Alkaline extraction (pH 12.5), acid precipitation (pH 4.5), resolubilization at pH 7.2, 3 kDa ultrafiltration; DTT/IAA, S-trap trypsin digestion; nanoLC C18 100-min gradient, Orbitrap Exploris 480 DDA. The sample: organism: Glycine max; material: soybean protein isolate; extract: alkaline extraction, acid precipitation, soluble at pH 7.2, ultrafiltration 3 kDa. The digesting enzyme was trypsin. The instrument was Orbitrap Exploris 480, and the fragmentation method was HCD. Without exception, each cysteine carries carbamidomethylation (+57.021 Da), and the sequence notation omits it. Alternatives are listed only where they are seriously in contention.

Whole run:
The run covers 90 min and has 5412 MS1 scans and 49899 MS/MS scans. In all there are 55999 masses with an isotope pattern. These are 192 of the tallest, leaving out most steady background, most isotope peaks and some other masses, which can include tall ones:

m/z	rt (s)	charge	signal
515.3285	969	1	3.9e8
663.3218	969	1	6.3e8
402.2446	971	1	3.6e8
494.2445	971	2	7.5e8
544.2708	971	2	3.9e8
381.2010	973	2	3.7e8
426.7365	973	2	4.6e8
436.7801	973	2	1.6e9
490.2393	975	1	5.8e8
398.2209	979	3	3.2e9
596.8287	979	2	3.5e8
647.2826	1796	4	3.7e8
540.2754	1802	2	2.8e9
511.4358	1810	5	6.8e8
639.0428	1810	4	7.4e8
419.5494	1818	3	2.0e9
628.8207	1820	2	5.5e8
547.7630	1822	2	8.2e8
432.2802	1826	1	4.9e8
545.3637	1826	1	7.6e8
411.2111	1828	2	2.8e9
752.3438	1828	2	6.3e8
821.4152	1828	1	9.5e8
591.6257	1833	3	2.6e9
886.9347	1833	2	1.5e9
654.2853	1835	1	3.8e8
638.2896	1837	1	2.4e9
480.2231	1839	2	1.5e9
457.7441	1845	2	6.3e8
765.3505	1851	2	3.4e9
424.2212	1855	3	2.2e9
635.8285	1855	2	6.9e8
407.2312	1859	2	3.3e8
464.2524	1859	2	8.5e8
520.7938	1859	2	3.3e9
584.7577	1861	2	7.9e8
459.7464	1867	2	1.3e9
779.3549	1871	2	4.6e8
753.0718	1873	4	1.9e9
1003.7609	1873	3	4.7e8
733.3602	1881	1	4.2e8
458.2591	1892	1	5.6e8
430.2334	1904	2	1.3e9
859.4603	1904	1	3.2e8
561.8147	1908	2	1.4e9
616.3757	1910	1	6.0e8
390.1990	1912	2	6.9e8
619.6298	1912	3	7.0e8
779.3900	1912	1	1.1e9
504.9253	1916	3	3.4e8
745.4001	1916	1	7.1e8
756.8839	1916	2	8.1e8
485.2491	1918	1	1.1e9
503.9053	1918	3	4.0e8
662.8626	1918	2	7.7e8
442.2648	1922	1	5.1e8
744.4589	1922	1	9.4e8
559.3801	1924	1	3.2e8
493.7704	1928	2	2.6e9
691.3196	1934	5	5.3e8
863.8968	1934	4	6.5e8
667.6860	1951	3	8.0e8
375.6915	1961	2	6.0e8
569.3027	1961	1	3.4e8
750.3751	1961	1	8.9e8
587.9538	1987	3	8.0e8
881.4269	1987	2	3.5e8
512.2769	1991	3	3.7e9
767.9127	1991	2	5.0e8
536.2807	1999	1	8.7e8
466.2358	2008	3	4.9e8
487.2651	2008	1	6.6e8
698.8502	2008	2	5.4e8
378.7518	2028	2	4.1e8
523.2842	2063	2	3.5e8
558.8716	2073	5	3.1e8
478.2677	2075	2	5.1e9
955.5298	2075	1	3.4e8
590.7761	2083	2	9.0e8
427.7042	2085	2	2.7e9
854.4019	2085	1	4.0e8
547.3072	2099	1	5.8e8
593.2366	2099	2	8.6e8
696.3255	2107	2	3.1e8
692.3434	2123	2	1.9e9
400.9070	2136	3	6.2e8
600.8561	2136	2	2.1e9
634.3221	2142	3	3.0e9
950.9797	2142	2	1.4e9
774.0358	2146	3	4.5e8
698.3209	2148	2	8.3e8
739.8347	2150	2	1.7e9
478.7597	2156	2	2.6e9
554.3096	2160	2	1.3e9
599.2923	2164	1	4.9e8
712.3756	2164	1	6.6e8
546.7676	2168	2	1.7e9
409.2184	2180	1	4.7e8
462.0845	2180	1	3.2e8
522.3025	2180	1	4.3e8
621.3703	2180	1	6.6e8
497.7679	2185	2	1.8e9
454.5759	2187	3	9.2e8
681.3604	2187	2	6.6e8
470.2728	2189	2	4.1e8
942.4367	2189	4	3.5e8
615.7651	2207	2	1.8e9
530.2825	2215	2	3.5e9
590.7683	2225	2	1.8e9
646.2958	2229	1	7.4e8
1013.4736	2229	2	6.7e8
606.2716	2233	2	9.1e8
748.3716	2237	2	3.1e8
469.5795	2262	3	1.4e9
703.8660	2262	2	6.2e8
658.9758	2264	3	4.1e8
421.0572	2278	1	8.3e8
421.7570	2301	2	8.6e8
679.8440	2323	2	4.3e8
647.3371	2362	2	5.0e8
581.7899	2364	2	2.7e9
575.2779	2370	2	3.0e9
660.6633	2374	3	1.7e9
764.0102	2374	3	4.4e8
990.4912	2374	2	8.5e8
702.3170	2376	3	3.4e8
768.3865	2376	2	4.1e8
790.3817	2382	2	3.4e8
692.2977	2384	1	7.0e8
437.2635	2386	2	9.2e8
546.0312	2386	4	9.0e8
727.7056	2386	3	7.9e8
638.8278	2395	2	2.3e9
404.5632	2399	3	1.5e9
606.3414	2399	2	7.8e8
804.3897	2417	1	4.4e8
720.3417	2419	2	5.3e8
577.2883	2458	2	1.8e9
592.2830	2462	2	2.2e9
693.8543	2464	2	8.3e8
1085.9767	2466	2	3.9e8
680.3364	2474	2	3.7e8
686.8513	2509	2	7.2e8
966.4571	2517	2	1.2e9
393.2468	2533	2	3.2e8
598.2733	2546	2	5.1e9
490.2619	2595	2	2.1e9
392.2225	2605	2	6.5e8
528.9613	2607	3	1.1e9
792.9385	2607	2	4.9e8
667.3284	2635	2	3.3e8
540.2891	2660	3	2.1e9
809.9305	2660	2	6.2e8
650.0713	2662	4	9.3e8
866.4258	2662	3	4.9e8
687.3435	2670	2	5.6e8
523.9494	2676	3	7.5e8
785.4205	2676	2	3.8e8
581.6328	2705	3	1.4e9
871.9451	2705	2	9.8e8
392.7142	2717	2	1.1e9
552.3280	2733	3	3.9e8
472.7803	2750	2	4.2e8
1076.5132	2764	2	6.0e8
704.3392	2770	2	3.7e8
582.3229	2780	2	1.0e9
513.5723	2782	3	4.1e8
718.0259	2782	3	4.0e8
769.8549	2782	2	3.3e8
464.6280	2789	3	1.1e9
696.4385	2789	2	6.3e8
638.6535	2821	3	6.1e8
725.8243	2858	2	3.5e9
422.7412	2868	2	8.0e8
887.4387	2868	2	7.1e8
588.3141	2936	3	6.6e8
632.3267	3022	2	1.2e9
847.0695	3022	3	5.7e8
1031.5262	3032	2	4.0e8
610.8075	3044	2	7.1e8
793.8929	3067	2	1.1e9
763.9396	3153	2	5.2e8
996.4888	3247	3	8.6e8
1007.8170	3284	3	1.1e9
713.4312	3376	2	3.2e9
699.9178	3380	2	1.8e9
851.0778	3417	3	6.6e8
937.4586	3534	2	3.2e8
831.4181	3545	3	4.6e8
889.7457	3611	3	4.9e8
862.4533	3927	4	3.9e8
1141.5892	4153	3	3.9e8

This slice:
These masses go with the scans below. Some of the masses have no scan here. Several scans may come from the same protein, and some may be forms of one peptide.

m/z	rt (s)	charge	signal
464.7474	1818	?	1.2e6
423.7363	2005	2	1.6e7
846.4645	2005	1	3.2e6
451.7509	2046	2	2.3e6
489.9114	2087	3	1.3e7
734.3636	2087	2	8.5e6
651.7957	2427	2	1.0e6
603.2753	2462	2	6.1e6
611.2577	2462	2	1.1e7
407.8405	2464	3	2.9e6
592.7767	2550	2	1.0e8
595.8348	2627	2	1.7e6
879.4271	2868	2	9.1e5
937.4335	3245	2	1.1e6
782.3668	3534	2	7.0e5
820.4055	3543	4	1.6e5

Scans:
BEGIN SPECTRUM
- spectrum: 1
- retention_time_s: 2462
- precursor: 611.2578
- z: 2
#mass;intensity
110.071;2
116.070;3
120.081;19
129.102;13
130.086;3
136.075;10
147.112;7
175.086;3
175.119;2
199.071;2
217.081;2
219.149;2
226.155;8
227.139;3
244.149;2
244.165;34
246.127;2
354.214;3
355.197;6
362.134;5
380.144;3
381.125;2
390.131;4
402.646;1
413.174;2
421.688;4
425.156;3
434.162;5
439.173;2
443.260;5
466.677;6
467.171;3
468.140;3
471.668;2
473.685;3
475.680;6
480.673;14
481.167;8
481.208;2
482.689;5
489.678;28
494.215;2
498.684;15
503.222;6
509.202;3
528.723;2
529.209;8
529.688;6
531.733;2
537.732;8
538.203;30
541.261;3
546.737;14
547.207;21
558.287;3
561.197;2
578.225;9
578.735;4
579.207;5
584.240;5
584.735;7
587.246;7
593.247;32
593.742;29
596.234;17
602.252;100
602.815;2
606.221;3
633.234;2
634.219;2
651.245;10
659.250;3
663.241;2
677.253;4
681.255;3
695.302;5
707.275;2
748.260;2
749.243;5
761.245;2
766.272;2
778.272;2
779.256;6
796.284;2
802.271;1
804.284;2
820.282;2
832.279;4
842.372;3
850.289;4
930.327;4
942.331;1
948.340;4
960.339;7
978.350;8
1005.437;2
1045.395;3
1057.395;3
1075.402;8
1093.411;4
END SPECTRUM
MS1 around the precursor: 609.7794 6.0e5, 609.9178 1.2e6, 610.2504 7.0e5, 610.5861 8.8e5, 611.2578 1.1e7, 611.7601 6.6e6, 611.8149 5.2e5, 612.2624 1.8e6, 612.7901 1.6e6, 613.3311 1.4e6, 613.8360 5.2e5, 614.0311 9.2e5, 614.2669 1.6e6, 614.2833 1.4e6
First choice: ESYFVDAQPK + a calcium ion in place of two protons (+37.947 Da) (site open)
Match confidence: 90%
Source protein: Beta-conglycinin alpha subunit 1 (CG-3, P0DO16)
Matched peaks: Imm-F (120.081), y1-H2O+ (129.102), y1-NH3+ (130.086), Imm-Y (136.075), y1+ (147.112), b2-H2O+ (199.071), b2+ (217.081), y2-H2O+ (226.155), y2-NH3+ (227.139), y2+ (244.165), y3-H2O+ (354.214), y3-NH3+ (355.197), b3-H2O+ (362.134), b3+ (380.144), y7-NH3++ (413.174), y7++ (421.688), y4+ (443.260), y8-H2O++ (494.215), y8++ (503.222), b4-H2O+ (509.202), y9-H2O++ (537.732), y9++ (546.737), y5-H2O+ (578.225), y5-NH3+ (579.207), y5+ (596.234), prec-H2O++ (602.252), y6+ (695.302), b6-H2O+ (761.245), b6+ (779.256), b7-H2O+ (832.279), y7+ (842.372), b7+ (850.289), b8-H2O+ (960.339), b8+ (978.350), y8+ (1005.437), b9-H2O+ (1057.395), b9+ (1075.402)

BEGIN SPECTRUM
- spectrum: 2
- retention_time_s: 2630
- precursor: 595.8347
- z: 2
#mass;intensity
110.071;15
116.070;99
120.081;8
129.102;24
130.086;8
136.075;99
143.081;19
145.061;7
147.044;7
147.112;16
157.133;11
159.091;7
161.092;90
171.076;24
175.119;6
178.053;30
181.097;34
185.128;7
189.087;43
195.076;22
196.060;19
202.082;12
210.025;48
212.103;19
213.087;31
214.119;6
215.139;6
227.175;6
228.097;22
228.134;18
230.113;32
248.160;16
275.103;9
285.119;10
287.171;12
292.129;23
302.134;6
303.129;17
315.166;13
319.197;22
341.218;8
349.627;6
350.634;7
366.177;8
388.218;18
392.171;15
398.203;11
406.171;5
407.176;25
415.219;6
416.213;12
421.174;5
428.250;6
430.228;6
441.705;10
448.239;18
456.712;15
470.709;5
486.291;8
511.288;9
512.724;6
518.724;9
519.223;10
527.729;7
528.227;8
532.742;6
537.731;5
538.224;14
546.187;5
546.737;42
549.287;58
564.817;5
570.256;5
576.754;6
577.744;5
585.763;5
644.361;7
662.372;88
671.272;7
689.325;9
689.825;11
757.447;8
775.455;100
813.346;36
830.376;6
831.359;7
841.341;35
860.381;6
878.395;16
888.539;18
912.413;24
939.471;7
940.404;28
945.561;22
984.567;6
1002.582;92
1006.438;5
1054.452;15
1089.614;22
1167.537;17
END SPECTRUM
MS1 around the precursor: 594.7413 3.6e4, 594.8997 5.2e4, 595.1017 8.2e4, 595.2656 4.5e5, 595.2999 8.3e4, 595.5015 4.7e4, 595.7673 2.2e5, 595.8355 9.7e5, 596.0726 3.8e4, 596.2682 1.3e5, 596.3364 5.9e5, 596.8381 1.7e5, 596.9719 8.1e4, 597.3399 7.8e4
First choice: TSGGLLLTEATK
Match confidence: 99%
Source protein: 20 kDa chaperonin, chloroplastic (LOC100803033, C6TJG0)
Matched peaks: y1-H2O+ (129.102), y1-NH3+ (130.086), y1+ (147.112), a2+ (161.092), b2-H2O+ (171.076), b2+ (189.087), int(SGG) (202.082), b3-H2O+ (228.097), int(GGL) (228.134), y2+ (248.160), b4-H2O+ (285.119), int(TEA) (302.134), b4+ (303.129), int(SGGL) (315.166), y3+ (319.197), int(GGLL) (341.218), a5+ (388.218), b5-H2O+ (398.203), int(LTEA) (415.219), b5+ (416.213), y4-H2O+ (430.228), y4+ (448.239), b6-H2O+ (511.288), y5+ (549.287), y6-H2O+ (644.361), y6+ (662.372), y7-H2O+ (757.447), y7+ (775.455), y8+ (888.539), y9+ (945.561), y10-H2O+ (984.567), y10+ (1002.582), y11+ (1089.614)

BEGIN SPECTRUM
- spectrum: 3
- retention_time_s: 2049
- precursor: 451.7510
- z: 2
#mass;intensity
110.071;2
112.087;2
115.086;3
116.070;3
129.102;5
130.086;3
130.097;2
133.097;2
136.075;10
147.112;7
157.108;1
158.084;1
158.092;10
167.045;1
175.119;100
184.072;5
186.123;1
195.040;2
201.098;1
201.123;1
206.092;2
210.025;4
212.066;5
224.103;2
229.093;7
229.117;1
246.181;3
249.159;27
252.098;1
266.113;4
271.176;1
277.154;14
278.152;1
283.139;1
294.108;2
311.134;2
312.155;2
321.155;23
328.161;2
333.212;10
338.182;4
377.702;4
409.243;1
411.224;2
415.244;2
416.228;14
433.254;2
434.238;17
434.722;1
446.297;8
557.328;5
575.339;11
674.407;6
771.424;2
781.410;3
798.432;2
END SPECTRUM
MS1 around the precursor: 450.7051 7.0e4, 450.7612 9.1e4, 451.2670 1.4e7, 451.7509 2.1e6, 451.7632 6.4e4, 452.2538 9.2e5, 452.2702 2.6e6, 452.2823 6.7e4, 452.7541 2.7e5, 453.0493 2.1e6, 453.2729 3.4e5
First choice: NNVEISVK
Match confidence: 99%
Source protein: 20 kDa chaperonin, chloroplastic (LOC100803033, C6TJG0)
Matched peaks: y1-H2O+ (129.102), y1-NH3+ (130.086), y1+ (147.112), a2+ (201.098), b2-NH3+ (212.066), b2+ (229.093), y2+ (246.181), b3-NH3+ (311.134), b3+ (328.161), y3+ (333.212), y4+ (446.297), y5-H2O+ (557.328), y5+ (575.339), y6+ (674.407), y7-NH3+ (771.424)

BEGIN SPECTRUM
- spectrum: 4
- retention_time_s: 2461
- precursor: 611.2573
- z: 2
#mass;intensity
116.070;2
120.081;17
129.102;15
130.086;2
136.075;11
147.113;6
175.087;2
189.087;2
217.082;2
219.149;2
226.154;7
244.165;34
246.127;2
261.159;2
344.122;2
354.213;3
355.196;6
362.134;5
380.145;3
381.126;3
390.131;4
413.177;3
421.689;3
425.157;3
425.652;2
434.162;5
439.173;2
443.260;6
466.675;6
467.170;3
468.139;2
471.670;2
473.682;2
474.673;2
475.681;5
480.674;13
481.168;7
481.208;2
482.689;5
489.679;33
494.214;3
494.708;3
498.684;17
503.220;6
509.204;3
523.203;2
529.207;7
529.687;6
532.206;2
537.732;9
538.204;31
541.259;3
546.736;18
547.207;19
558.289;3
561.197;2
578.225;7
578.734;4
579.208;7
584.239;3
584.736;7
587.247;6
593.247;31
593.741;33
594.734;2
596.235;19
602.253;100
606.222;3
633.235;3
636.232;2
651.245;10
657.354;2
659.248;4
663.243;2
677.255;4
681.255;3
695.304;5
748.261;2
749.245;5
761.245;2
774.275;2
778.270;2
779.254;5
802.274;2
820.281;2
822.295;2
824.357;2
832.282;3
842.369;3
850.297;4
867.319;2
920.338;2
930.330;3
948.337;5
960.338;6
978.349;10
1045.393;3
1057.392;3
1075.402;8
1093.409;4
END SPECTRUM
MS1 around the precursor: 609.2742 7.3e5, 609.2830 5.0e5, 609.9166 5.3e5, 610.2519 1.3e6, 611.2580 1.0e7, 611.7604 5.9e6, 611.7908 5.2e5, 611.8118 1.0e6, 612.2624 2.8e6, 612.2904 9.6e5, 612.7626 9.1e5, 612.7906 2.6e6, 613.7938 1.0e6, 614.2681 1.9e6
The same precursor as scan 1 and at about the same time. Recurring here: scan 1's y2+, y4+, y5+, y6+, y7+, y7++, y8++ and y9++.
First choice: ESYFVDAQPK with a calcium ion in place of two protons (+37.947 Da); the site is not settled
Match confidence: 90%
Source protein: Beta-conglycinin alpha subunit 1 (CG-3, P0DO16)
Matched peaks: Imm-F (120.081), y1-H2O+ (129.102), y1-NH3+ (130.086), Imm-Y (136.075), y1+ (147.113), a2+ (189.087), b2+ (217.082), y2-H2O+ (226.154), y2+ (244.165), y3-H2O+ (354.213), y3-NH3+ (355.196), b3-H2O+ (362.134), b3+ (380.145), y7-NH3++ (413.177), y7++ (421.689), y4+ (443.260), y8-H2O++ (494.214), y8-NH3++ (494.708), y8++ (503.220), b4-H2O+ (509.204), y9-H2O++ (537.732), y9++ (546.736), y5-H2O+ (578.225), y5-NH3+ (579.208), y5+ (596.235), prec-H2O++ (602.253), y6+ (695.304), b6-H2O+ (761.245), b6+ (779.254), a7+ (822.295), y7-H2O+ (824.357), b7-H2O+ (832.282), y7+ (842.369), b7+ (850.297), b8-H2O+ (960.338), b8+ (978.349), b9-H2O+ (1057.392), b9+ (1075.402)

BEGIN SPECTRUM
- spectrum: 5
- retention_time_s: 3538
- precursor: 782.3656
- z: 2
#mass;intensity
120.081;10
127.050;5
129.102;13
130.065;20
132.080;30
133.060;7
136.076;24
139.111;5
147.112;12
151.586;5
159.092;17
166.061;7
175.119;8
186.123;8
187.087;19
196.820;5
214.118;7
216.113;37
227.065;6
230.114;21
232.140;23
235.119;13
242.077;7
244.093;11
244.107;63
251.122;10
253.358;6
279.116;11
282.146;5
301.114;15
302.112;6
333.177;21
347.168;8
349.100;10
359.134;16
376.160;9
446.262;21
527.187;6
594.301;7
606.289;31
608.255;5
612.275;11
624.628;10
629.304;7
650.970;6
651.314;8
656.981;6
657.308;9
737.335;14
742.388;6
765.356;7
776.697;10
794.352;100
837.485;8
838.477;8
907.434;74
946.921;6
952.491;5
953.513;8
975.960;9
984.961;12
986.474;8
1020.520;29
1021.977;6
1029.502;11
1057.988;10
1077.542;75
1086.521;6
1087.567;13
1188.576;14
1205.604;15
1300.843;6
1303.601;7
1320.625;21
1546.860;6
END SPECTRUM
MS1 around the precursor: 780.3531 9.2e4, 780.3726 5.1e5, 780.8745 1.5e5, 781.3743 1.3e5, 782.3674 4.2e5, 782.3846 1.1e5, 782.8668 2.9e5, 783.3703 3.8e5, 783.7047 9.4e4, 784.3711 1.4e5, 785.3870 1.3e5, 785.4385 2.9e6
First choice: GWDQGLLGMCLGEK
Match confidence: 99%
Source protein: peptidylprolyl isomerase (LOC100499966, A0A0R0FW30)
Matched peaks: y1-H2O+ (129.102), y1+ (147.112), Imm-W (159.092), a2+ (216.113), int(DQ) (244.093), b2+ (244.107), int(DQG) (301.114), int(WD) (302.112), y3+ (333.177), int(GMC) (349.100), b3+ (359.134), y4+ (446.262), b5-NH3+ (527.187), y11-H2O++ (594.301), y5+ (606.289), y6+ (737.335), y7+ (794.352), y8+ (907.434), y9+ (1020.520), y10+ (1077.542), y11-NH3+ (1188.576), y11+ (1205.604), y12-NH3+ (1303.601), y12+ (1320.625)

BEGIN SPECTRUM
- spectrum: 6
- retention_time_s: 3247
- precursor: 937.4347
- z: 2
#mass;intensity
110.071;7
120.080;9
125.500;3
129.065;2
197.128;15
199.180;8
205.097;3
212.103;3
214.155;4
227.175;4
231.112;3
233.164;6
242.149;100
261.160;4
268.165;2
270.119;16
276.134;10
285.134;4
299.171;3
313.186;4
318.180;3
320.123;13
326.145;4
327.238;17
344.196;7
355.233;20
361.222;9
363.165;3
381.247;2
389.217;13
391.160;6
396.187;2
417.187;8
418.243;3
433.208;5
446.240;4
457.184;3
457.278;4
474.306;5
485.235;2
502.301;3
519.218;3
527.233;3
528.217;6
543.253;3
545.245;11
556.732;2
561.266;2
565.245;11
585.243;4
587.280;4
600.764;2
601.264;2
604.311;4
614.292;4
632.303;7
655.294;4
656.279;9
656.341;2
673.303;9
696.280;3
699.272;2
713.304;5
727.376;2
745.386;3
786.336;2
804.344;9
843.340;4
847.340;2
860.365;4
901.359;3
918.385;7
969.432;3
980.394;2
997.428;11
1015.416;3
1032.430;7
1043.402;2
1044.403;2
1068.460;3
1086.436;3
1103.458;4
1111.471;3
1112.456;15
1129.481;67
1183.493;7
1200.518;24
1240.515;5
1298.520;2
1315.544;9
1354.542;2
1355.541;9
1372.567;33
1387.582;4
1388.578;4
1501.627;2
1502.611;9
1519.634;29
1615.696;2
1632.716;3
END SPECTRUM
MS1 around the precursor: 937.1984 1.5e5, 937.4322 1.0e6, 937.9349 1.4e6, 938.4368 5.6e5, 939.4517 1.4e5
First choice: GALIFGDAPNNMQQFHN
Match confidence: 99%
Source protein: Basic 7S globulin 2 (Q8RVH5)
Matched peaks: Imm-H (110.071), Imm-F (120.080), b2+ (129.065), int(LI-CO) (199.180), int(FG) (205.097), int(PN) (212.103), a3+ (214.155), int(LI) (227.175), int(IF-CO) (233.164), b3+ (242.149), int(IF) (261.160), y2+ (270.119), int(QF) (276.134), int(FH) (285.134), int(IFG) (318.180), int(FGD) (320.123), int(PNN) (326.145), a4+ (327.238), b4+ (355.233), int(FGDA) (391.160), y3+ (417.187), int(IFGD) (433.208), int(PNNM) (457.184), a5+ (474.306), b5+ (502.301), y4-H2O+ (527.233), y4-NH3+ (528.217), y4+ (545.245), y9-NH3++ (556.732), y9++ (565.245), int(PNNMQ) (585.243), y10++ (600.764), y10++ M+1 (601.264), y5-NH3+ (656.279), b7-H2O+ (656.341), y5+ (673.303), int(PNNMQQ) (713.304), b8-H2O+ (727.376), b8+ (745.386), y6+ (804.344), y7-NH3+ (901.359), y7+ (918.385), y8+ (1032.430), y9-NH3+ (1112.456), y9+ (1129.481), y10-NH3+ (1183.493), y10+ (1200.518), y11-NH3+ (1298.520), y11+ (1315.544), y12-NH3+ (1355.541), y12+ (1372.567), y13-H2O+ (1501.627), y13-NH3+ (1502.611), y13+ (1519.634), y14-NH3+ (1615.696), y14+ (1632.716)

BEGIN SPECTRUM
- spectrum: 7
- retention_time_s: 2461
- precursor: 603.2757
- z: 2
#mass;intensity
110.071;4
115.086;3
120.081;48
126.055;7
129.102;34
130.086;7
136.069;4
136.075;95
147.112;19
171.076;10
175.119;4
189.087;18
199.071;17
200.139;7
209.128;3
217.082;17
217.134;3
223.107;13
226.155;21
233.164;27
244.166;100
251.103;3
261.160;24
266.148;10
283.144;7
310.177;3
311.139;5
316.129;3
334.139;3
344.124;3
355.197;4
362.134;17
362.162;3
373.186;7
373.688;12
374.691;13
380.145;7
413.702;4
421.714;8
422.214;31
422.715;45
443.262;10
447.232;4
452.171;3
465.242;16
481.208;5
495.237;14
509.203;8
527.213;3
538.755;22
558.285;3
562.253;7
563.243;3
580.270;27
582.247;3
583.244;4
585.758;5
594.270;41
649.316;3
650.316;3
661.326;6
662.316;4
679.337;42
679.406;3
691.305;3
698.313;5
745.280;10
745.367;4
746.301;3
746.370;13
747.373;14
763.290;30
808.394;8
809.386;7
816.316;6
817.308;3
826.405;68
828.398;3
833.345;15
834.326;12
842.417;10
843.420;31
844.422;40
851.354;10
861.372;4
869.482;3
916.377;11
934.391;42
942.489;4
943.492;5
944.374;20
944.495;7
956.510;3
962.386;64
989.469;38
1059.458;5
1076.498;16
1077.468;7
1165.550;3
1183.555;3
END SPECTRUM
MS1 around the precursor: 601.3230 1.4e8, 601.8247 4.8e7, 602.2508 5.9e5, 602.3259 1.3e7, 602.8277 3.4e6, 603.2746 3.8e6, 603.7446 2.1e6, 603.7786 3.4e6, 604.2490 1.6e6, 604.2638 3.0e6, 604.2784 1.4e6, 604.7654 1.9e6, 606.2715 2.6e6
Relative to scan 4, this peptide measures about 15.96 Da lighter. The peaks in common include that scan's b2+, b3+, y1+, y2+ and y4+. Moved by the same mass: that scan's b6+ to 763.290, b7+ to 834.326, b8+ to 962.386, y5+ to 580.270, y6+ to 679.337.
First choice: ESYFVDAQPK plus a sodium ion in place of a proton (+21.982 Da), site not determined
Match confidence: 90%
Source protein: Beta-conglycinin alpha subunit 1 (CG-3, P0DO16)
Matched peaks: Imm-F (120.081), y1-H2O+ (129.102), y1-NH3+ (130.086), Imm-Y (136.075), y1+ (147.112), a2+ (189.087), b2-H2O+ (199.071), b2+ (217.082), int(SY-CO) (223.107), y2-H2O+ (226.155), y2+ (244.166), int(SY) (251.103), int(YF-CO) (283.144), int(YF) (311.139), y3-NH3+ (355.197), b3-H2O+ (362.134), b3+ (380.145), y7++ (413.702), y4+ (443.262), y8++ (495.237), b4-H2O+ (509.203), b4+ (527.213), y9++ (538.755), y5-H2O+ (562.253), y5-NH3+ (563.243), y5+ (580.270), prec-H2O++ (594.270), y6-H2O+ (661.326), y6-NH3+ (662.316), y6+ (679.337), b6-H2O+ (745.280), b6+ (763.290), y7-H2O+ (808.394), y7-NH3+ (809.386), b7-H2O+ (816.316), y7+ (826.405), b7+ (834.326), a8+ (934.391), b8-H2O+ (944.374), b8+ (962.386), y8+ (989.469), y9+ (1076.498)

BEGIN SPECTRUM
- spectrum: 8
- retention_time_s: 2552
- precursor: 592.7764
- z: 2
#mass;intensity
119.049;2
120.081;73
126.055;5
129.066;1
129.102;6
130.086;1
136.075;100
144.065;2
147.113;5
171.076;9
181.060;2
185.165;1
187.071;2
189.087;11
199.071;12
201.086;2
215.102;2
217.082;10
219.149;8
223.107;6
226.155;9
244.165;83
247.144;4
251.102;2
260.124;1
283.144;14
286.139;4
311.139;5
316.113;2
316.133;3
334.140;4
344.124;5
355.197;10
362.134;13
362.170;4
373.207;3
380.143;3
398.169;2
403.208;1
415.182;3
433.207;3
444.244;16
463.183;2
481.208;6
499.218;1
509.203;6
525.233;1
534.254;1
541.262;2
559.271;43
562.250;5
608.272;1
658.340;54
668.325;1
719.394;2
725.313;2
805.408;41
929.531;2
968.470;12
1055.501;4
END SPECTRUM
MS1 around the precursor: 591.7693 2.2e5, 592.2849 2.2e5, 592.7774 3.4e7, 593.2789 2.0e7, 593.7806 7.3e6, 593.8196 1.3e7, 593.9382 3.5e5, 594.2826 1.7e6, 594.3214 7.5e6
Against scan 7, the neutral mass is about 21.00 Da lighter. The peaks in common include scan 7's b2+, b3+, y1+ and y2+. Shifted by that mass, divided by the ion's charge: that scan's y5+ to 559.271, y6+ to 658.340, y7+ to 805.408, y7++ to 403.208, y8+ to 968.470.
First choice: ESYFVDAQ(deam)PK
Match confidence: 99%
Source protein: Beta-conglycinin alpha subunit 1 (CG-3, P0DO16)
Matched peaks: Imm-F (120.081), y1-H2O+ (129.102), y1-NH3+ (130.086), Imm-Y (136.075), y1+ (147.113), int(DA) (187.071), a2+ (189.087), b2-H2O+ (199.071), int(AQ(deam)) (201.086), int(VD) (215.102), b2+ (217.082), int(FV-CO) (219.149), int(SY-CO) (223.107), y2-H2O+ (226.155), y2+ (244.165), int(FV) (247.144), int(SY) (251.102), int(YF-CO) (283.144), int(VDA) (286.139), int(YF) (311.139), int(DAQ(deam)) (316.113), y3-H2O+ (355.197), b3-H2O+ (362.134), int(FVD) (362.170), y3+ (373.207), b3+ (380.143), int(SYF) (398.169), y7++ (403.208), int(VDAQ(deam)) (415.182), int(FVDA) (433.207), y4+ (444.244), b4-H2O+ (509.203), int(YFVD) (525.233), y5-H2O+ (541.262), y5+ (559.271), b5-H2O+ (608.272), y6+ (658.340), y7+ (805.408), y8+ (968.470), y9+ (1055.501)

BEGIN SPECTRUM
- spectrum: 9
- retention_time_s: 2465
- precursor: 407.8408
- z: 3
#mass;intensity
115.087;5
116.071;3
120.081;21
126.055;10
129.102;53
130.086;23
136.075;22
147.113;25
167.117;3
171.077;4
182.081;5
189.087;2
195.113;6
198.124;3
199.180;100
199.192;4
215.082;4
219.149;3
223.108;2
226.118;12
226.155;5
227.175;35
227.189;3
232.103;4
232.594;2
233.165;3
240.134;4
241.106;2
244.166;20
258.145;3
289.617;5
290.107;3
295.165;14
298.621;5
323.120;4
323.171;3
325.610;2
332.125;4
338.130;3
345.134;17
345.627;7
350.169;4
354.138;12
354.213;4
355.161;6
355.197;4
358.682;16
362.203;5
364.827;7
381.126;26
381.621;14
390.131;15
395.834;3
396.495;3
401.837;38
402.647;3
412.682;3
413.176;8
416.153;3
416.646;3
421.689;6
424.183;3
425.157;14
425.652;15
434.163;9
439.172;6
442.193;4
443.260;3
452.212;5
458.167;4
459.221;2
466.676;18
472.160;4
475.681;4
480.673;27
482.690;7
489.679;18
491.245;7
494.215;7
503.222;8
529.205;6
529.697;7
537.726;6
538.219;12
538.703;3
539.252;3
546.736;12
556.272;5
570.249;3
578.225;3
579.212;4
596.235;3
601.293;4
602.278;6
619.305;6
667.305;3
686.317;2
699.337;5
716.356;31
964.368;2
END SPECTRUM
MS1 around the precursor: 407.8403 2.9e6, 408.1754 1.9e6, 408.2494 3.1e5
The same neutral mass as scan 1, at another charge and at about the same time. Recurring here: scan 1's y1+, y2+, y4+, y5+, y7++, y8++ and y9++.
First choice: ESYFVDAQPK + a calcium ion in place of two protons (+37.947 Da) (site open)
Match confidence: 90%
Source protein: Beta-conglycinin alpha subunit 1 (CG-3, P0DO16)
Matched peaks: Imm-F (120.081), y1-H2O+ (129.102), y1-NH3+ (130.086), Imm-Y (136.075), y1+ (147.113), a2+ (189.087), y2-H2O+ (226.155), y2+ (244.166), y5-H2O++ (289.617), y5-NH3++ (290.107), y5++ (298.621), y3-H2O+ (354.213), y3-NH3+ (355.197), y9+++ (364.827), prec-H2O+++ (401.837), y7-H2O++ (412.682), y7-NH3++ (413.176), y7++ (421.689), y4+ (443.260), y8-H2O++ (494.215), y8++ (503.222), y9-H2O++ (537.726), y9-NH3++ (538.219), y9++ (546.736), y5-H2O+ (578.225), y5-NH3+ (579.212), y5+ (596.235)

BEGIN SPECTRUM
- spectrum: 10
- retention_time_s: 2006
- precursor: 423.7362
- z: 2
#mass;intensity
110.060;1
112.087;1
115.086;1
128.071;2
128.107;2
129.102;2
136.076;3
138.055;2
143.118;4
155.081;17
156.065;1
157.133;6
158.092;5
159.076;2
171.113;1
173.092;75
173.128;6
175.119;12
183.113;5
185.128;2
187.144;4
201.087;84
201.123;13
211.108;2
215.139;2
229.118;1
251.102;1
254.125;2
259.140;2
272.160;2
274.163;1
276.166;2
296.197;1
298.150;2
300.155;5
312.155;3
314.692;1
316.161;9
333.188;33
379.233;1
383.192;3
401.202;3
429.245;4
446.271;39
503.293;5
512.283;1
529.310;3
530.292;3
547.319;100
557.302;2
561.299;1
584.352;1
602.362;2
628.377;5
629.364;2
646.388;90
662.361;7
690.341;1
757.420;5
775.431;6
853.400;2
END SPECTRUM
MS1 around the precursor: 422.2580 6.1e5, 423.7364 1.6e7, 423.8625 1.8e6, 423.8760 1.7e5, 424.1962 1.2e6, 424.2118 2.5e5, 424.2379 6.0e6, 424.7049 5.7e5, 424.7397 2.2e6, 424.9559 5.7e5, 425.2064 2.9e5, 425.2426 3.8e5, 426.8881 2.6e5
First choice: AEVTLGTR
Match confidence: 99%
Source protein: Basic 7S globulin 2 (Q8RVH5)
Matched peaks: Imm-R-NH3 (112.087), int(LG-CO) (143.118), y1-NH3+ (158.092), int(GT) (159.076), int(LG) (171.113), a2+ (173.092), int(VT-CO) (173.128), y1+ (175.119), int(VT-H2O) (183.113), int(TL-CO) (187.144), b2+ (201.087), int(VT) (201.123), int(EV-H2O) (211.108), int(TL) (215.139), int(EV) (229.118), y2-NH3+ (259.140), a3+ (272.160), y5++ (274.163), y2+ (276.166), b3+ (300.155), y6-H2O++ (314.692), y3-NH3+ (316.161), y3+ (333.188), b4-H2O+ (383.192), b4+ (401.202), y4-NH3+ (429.245), y4+ (446.271), y5-H2O+ (529.310), y5-NH3+ (530.292), y5+ (547.319), y6-H2O+ (628.377), y6-NH3+ (629.364), y6+ (646.388), y7-H2O+ (757.420), y7+ (775.431)

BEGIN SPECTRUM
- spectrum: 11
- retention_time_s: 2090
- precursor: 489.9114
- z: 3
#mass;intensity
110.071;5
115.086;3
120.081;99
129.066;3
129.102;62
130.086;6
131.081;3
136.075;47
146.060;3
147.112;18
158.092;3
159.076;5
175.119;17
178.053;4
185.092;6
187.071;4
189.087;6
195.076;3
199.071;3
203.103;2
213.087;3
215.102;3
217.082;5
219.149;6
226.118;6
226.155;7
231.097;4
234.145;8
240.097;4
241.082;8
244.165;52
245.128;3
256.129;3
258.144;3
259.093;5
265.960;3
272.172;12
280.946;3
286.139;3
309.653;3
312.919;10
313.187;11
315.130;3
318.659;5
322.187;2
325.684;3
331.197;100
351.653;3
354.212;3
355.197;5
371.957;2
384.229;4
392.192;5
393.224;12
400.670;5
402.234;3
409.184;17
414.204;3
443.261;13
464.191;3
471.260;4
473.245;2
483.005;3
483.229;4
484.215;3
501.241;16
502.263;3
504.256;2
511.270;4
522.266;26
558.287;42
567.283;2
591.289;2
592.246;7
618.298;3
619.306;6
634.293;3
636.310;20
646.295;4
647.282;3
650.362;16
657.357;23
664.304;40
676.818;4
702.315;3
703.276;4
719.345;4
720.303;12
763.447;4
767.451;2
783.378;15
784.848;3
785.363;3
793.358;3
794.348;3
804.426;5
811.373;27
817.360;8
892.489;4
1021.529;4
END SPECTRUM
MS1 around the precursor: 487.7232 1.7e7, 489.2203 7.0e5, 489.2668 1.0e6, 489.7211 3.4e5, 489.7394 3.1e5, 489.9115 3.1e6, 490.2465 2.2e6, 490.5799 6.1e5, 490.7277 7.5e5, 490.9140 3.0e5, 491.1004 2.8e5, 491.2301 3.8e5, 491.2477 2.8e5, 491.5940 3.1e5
Relative to scan 1, this peptide measures about 246.21 Da heavier. Shared peaks include that scan's y1+, y2+ and y4+.
First choice: QRESYFVDAQPK
Match confidence: 99%
Source protein: Beta-conglycinin alpha subunit 1 (CG-3, P0DO16)
Matched peaks: Imm-F (120.081), y1-H2O+ (129.102), y1-NH3+ (130.086), Imm-Y (136.075), y1+ (147.112), int(DA-CO) (159.076), int(DA) (187.071), int(ES-CO) (189.087), int(ES-H2O) (199.071), int(VD) (215.102), int(ES) (217.082), int(QP) (226.118), y2-H2O+ (226.155), y2+ (244.165), int(VDA) (286.139), int(DAQ) (315.130), y3-H2O+ (354.212), y3-NH3+ (355.197), y4+ (443.261), a4+ (473.245), b4-H2O+ (483.229), b4-NH3+ (484.215), b4+ (501.241), y5+ (558.287), a5+ (636.310), b5-H2O+ (646.295), b5-NH3+ (647.282), y6+ (657.357), b5+ (664.304), a6+ (783.378), b6-H2O+ (793.358), b6-NH3+ (794.348), y7+ (804.426), b6+ (811.373)

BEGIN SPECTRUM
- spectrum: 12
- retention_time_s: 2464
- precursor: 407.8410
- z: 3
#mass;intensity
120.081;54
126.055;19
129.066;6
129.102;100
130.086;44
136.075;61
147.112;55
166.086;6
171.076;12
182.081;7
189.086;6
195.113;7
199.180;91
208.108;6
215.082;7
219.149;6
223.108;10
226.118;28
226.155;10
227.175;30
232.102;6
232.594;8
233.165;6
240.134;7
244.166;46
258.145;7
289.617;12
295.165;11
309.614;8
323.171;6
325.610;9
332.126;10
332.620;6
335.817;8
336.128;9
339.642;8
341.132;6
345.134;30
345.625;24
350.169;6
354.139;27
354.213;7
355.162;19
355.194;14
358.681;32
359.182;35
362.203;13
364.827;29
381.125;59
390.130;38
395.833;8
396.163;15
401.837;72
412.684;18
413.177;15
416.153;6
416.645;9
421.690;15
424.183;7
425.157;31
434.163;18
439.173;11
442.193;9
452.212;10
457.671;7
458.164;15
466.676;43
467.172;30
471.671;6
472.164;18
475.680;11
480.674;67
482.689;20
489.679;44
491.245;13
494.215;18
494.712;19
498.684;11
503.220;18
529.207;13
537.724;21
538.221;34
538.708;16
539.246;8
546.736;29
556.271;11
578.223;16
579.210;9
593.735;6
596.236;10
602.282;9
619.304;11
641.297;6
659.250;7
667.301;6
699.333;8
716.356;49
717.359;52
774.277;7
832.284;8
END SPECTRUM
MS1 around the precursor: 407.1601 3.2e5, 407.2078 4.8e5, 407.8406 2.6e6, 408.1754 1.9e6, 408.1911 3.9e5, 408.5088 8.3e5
The same neutral mass as scan 1, in a different charge state and at about the same time. The peaks in common include that scan's y1+, y2+, y5+, y7++, y8++ and y9++.
First choice: ESYFVDAQPK and a calcium ion in place of two protons (+37.947 Da), position not fixed by the fragments
Match confidence: 90%
Source protein: Beta-conglycinin alpha subunit 1 (CG-3, P0DO16)
Matched peaks: Imm-F (120.081), y1-H2O+ (129.102), y1-NH3+ (130.086), Imm-Y (136.075), y1+ (147.112), a2+ (189.086), y2-H2O+ (226.155), y2+ (244.166), y5-H2O++ (289.617), y8+++ (335.817), y6-NH3++ (339.642), y3-H2O+ (354.213), y3-NH3+ (355.194), y9+++ (364.827), prec-H2O+++ (401.837), y7-H2O++ (412.684), y7-NH3++ (413.177), y7++ (421.690), y8-H2O++ (494.215), y8-NH3++ (494.712), y8++ (503.220), y9-NH3++ (538.221), y9++ (546.736), y5-H2O+ (578.223), y5-NH3+ (579.210), y5+ (596.236), b7-H2O+ (832.284)

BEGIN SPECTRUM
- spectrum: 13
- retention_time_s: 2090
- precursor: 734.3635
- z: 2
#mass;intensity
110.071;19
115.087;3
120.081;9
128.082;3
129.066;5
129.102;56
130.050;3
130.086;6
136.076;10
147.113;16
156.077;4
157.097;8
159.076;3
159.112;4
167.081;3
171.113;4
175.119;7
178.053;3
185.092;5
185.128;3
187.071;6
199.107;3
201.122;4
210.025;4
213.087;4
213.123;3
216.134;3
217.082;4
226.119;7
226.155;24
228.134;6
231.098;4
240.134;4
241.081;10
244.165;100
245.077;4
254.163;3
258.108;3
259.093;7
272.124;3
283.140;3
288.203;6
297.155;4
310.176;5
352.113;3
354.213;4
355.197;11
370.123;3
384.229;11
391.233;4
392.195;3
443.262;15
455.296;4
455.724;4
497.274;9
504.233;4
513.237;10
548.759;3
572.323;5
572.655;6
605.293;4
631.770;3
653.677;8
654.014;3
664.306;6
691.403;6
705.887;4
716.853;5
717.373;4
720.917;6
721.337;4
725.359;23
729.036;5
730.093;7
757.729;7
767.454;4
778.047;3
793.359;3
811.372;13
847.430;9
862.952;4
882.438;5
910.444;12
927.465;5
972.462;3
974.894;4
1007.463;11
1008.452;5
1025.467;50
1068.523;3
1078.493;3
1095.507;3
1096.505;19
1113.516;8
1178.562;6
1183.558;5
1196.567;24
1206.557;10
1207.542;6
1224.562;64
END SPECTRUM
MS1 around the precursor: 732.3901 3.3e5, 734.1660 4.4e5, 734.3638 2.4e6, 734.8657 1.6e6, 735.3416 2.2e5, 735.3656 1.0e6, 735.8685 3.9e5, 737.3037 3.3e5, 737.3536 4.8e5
Same neutral mass as scan 11, at another charge and at about the same time. Recurring here: scan 11's b5+, b6+, y1+, y2+ and y4+.
First choice: QRESYFVDAQPK
Match confidence: 99%
Source protein: Beta-conglycinin alpha subunit 1 (CG-3, P0DO16)
Matched peaks: Imm-F (120.081), y1-H2O+ (129.102), y1-NH3+ (130.086), Imm-Y (136.076), y1+ (147.113), int(DA-CO) (159.076), int(DA) (187.071), int(ES) (217.082), int(QP) (226.119), y2-H2O+ (226.155), y2+ (244.165), int(AQP) (297.155), y3-H2O+ (354.213), y3-NH3+ (355.197), y4+ (443.262), b7++ (455.724), b8-H2O++ (504.233), b8++ (513.237), b9++ (548.759), b5+ (664.306), prec-H2O++ (725.359), b6-H2O+ (793.359), b6+ (811.372), b7+ (910.444), b8-H2O+ (1007.463), b8+ (1025.467), b9-H2O+ (1078.493), b9+ (1096.505), y10+ (1183.558), a10+ (1196.567), b10-H2O+ (1206.557), b10-NH3+ (1207.542), b10+ (1224.562)

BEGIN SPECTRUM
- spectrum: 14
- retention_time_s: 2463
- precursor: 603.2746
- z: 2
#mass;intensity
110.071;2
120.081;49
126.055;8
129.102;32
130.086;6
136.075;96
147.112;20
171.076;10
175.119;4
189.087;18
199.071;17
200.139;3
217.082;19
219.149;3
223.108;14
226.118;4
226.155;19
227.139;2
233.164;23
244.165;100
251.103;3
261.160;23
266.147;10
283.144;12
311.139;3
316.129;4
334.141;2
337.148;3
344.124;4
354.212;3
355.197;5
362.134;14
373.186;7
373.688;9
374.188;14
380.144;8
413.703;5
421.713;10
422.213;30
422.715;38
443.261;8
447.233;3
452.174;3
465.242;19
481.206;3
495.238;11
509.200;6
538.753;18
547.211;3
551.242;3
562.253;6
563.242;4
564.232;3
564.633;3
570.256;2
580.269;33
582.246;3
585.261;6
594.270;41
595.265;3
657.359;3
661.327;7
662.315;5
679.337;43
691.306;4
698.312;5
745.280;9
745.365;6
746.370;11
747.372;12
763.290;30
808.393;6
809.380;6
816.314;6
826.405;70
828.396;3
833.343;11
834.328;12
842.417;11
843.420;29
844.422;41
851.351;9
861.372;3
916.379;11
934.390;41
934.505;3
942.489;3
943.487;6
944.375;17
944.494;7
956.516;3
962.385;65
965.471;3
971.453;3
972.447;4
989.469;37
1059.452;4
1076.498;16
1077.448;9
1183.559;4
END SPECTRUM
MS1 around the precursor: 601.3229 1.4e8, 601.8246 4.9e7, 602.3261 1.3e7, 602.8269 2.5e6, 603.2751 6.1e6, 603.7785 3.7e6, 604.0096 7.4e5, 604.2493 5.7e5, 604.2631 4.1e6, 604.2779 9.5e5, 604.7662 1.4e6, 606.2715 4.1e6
Same precursor as scan 7 and at about the same time. The peaks in common include scan 7's y5+, y6+, y7+, y7++, y8+, y8++, y9+ and y9++.
First choice: ESYFVDAQPK and a sodium ion in place of a proton (+21.982 Da), position not fixed by the fragments
Match confidence: 90%
Source protein: Beta-conglycinin alpha subunit 1 (CG-3, P0DO16)
Matched peaks: Imm-F (120.081), y1-H2O+ (129.102), y1-NH3+ (130.086), Imm-Y (136.075), y1+ (147.112), a2+ (189.087), b2-H2O+ (199.071), b2+ (217.082), int(SY-CO) (223.108), int(QP) (226.118), y2-H2O+ (226.155), y2-NH3+ (227.139), y2+ (244.165), int(SY) (251.103), int(YF-CO) (283.144), int(YF) (311.139), y3-H2O+ (354.212), y3-NH3+ (355.197), b3-H2O+ (362.134), b3+ (380.144), y7++ (413.703), y4+ (443.261), y8++ (495.238), b4-H2O+ (509.200), y9++ (538.753), int(YFVD(na)) (547.211), y5-H2O+ (562.253), y5-NH3+ (563.242), y5+ (580.269), prec-H2O++ (594.270), y6-H2O+ (661.327), y6-NH3+ (662.315), y6+ (679.337), b6-H2O+ (745.280), b6+ (763.290), y7-H2O+ (808.393), y7-NH3+ (809.380), b7-H2O+ (816.314), y7+ (826.405), b7+ (834.328), a8+ (934.390), b8-H2O+ (944.375), b8+ (962.385), y8-H2O+ (971.453), y8-NH3+ (972.447), y8+ (989.469), y9+ (1076.498)

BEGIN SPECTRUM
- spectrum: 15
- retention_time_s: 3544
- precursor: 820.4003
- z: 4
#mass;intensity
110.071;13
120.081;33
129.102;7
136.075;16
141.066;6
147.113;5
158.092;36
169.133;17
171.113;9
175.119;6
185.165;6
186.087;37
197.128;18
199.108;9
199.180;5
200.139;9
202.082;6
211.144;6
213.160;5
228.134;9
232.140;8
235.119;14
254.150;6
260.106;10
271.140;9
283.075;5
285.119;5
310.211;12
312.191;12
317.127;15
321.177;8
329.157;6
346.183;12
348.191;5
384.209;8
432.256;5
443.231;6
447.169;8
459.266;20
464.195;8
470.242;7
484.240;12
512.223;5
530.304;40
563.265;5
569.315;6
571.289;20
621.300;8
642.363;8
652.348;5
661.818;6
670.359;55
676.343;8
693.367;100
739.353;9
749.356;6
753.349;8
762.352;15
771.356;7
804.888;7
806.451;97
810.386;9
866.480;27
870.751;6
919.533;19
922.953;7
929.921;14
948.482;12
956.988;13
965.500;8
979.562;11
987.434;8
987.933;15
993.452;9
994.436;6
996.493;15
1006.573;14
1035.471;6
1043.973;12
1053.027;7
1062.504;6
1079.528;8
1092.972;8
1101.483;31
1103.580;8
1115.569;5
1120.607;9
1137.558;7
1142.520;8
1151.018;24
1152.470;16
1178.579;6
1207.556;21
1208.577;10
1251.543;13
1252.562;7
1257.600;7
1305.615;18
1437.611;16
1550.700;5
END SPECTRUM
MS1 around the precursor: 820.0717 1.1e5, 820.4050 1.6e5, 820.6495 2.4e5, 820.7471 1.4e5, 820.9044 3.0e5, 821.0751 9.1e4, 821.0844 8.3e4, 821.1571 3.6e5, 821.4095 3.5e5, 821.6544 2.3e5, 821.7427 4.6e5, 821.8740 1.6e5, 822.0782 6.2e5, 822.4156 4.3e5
First choice: TPLMQVPVLVDLNGNHLWVNCEQHYSSK
Match confidence: 90%
Source protein: Basic 7S globulin 2 (Q8RVH5)
Matched peaks: Imm-H (110.071), y1-H2O+ (129.102), Imm-Y (136.075), y1+ (147.113), a2+ (171.113), b2+ (199.108), int(PVL) (310.211), b3+ (312.191), y3+ (321.177), b4+ (443.231), int(PLMQ) (470.242), y4+ (484.240), y13+++ (563.265), int(PLMQV) (569.315), b5+ (571.289), y5+ (621.300), a6+ (642.363), b6-H2O+ (652.348), b6+ (670.359), y6+ (749.356), b8+ (866.480), y15++ (929.921), b9+ (979.562), y9+ (1152.470), y10+ (1251.543), y11+ (1437.611), y12+ (1550.700)

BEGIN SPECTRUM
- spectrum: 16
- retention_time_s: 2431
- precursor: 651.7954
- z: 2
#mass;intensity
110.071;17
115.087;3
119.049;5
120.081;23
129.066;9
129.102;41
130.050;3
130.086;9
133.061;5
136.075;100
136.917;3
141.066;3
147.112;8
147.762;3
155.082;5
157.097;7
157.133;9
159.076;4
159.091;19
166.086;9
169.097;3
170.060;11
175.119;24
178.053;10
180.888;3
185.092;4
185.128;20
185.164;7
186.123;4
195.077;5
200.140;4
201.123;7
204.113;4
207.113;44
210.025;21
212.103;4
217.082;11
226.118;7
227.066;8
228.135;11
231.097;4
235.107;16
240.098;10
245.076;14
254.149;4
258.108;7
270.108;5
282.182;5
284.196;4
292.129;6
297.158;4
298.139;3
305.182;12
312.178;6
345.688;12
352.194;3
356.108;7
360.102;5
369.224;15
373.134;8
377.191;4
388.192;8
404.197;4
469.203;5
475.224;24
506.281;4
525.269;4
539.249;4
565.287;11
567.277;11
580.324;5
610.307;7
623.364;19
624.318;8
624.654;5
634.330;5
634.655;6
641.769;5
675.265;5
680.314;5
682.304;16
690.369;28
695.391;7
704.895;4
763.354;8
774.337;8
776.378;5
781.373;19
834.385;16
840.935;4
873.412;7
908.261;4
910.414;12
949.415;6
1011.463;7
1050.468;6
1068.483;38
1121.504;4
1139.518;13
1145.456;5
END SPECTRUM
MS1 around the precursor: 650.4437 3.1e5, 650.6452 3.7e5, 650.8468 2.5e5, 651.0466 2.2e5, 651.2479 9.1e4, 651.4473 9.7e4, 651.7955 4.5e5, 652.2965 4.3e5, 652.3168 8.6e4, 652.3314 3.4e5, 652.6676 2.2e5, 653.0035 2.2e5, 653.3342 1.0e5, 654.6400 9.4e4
First choice: YAGTEVDFDGTK
Match confidence: 99%
Source protein: 20 kDa chaperonin, chloroplastic (LOC100803033, C6TJG0)
Matched peaks: Imm-F (120.081), y1-H2O+ (129.102), y1-NH3+ (130.086), Imm-Y (136.075), y1+ (147.112), a2+ (207.113), b2+ (235.107), b3+ (292.129), y3+ (305.182), y5+ (567.277), y6+ (682.304), y7-H2O+ (763.354), y7+ (781.373), y8+ (910.414), y9+ (1011.463), y10-H2O+ (1050.468), y10+ (1068.483), y11-H2O+ (1121.504), y11+ (1139.518)

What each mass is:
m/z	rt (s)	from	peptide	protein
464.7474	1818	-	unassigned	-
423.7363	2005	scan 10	AEVTLGTR	Basic 7S globulin 2 (Q8RVH5)
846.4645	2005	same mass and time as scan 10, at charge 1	AEVTLGTR	Basic 7S globulin 2 (Q8RVH5)
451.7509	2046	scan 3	NNVEISVK	20 kDa chaperonin, chloroplastic (C6TJG0)
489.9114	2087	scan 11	QRESYFVDAQPK	CG-3
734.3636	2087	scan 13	QRESYFVDAQPK	CG-3
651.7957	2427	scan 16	YAGTEVDFDGTK	20 kDa chaperonin, chloroplastic (C6TJG0)
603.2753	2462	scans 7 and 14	ESYFVDAQPK and a sodium ion in place of a proton (+21.982 Da), position not fixed by the fragments	CG-3
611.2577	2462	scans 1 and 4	ESYFVDAQPK with a calcium ion in place of two protons (+37.947 Da) (unlocalised)	CG-3
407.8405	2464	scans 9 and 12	ESYFVDAQPK with a calcium ion in place of two protons (+37.947 Da); the site is not settled	CG-3
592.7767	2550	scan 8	ESYFVDAQ(deam)PK	CG-3
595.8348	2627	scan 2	TSGGLLLTEATK	20 kDa chaperonin, chloroplastic (C6TJG0)
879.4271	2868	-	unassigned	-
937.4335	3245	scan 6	GALIFGDAPNNMQQFHN	Basic 7S globulin 2 (Q8RVH5)
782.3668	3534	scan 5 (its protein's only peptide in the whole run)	GWDQGLLGMCLGEK	peptidylprolyl isomerase (A0A0R0FW30) (rests on one peptide)
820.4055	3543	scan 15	TPLMQVPVLVDLNGNHLWVNCEQHYSSK	Basic 7S globulin 2 (Q8RVH5)

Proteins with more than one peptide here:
- Scans 1, 4, 7, 8, 9, 11, 12, 13 and 14: 2 peptides of Beta-conglycinin alpha subunit 1 (CG-3, P0DO16). These scans cover residues 573-584 of its 605 residues.
- Scans 2, 3 and 16: 3 peptides of 20 kDa chaperonin, chloroplastic (LOC100803033, C6TJG0). These scans cover residues 111-118, 128-139 and 178-189 of its 253 residues.
- Scans 6, 10 and 15: 3 peptides of Basic 7S globulin 2 (Q8RVH5). These scans cover residues 62-89, 225-241 and 387-394 of its 433 residues.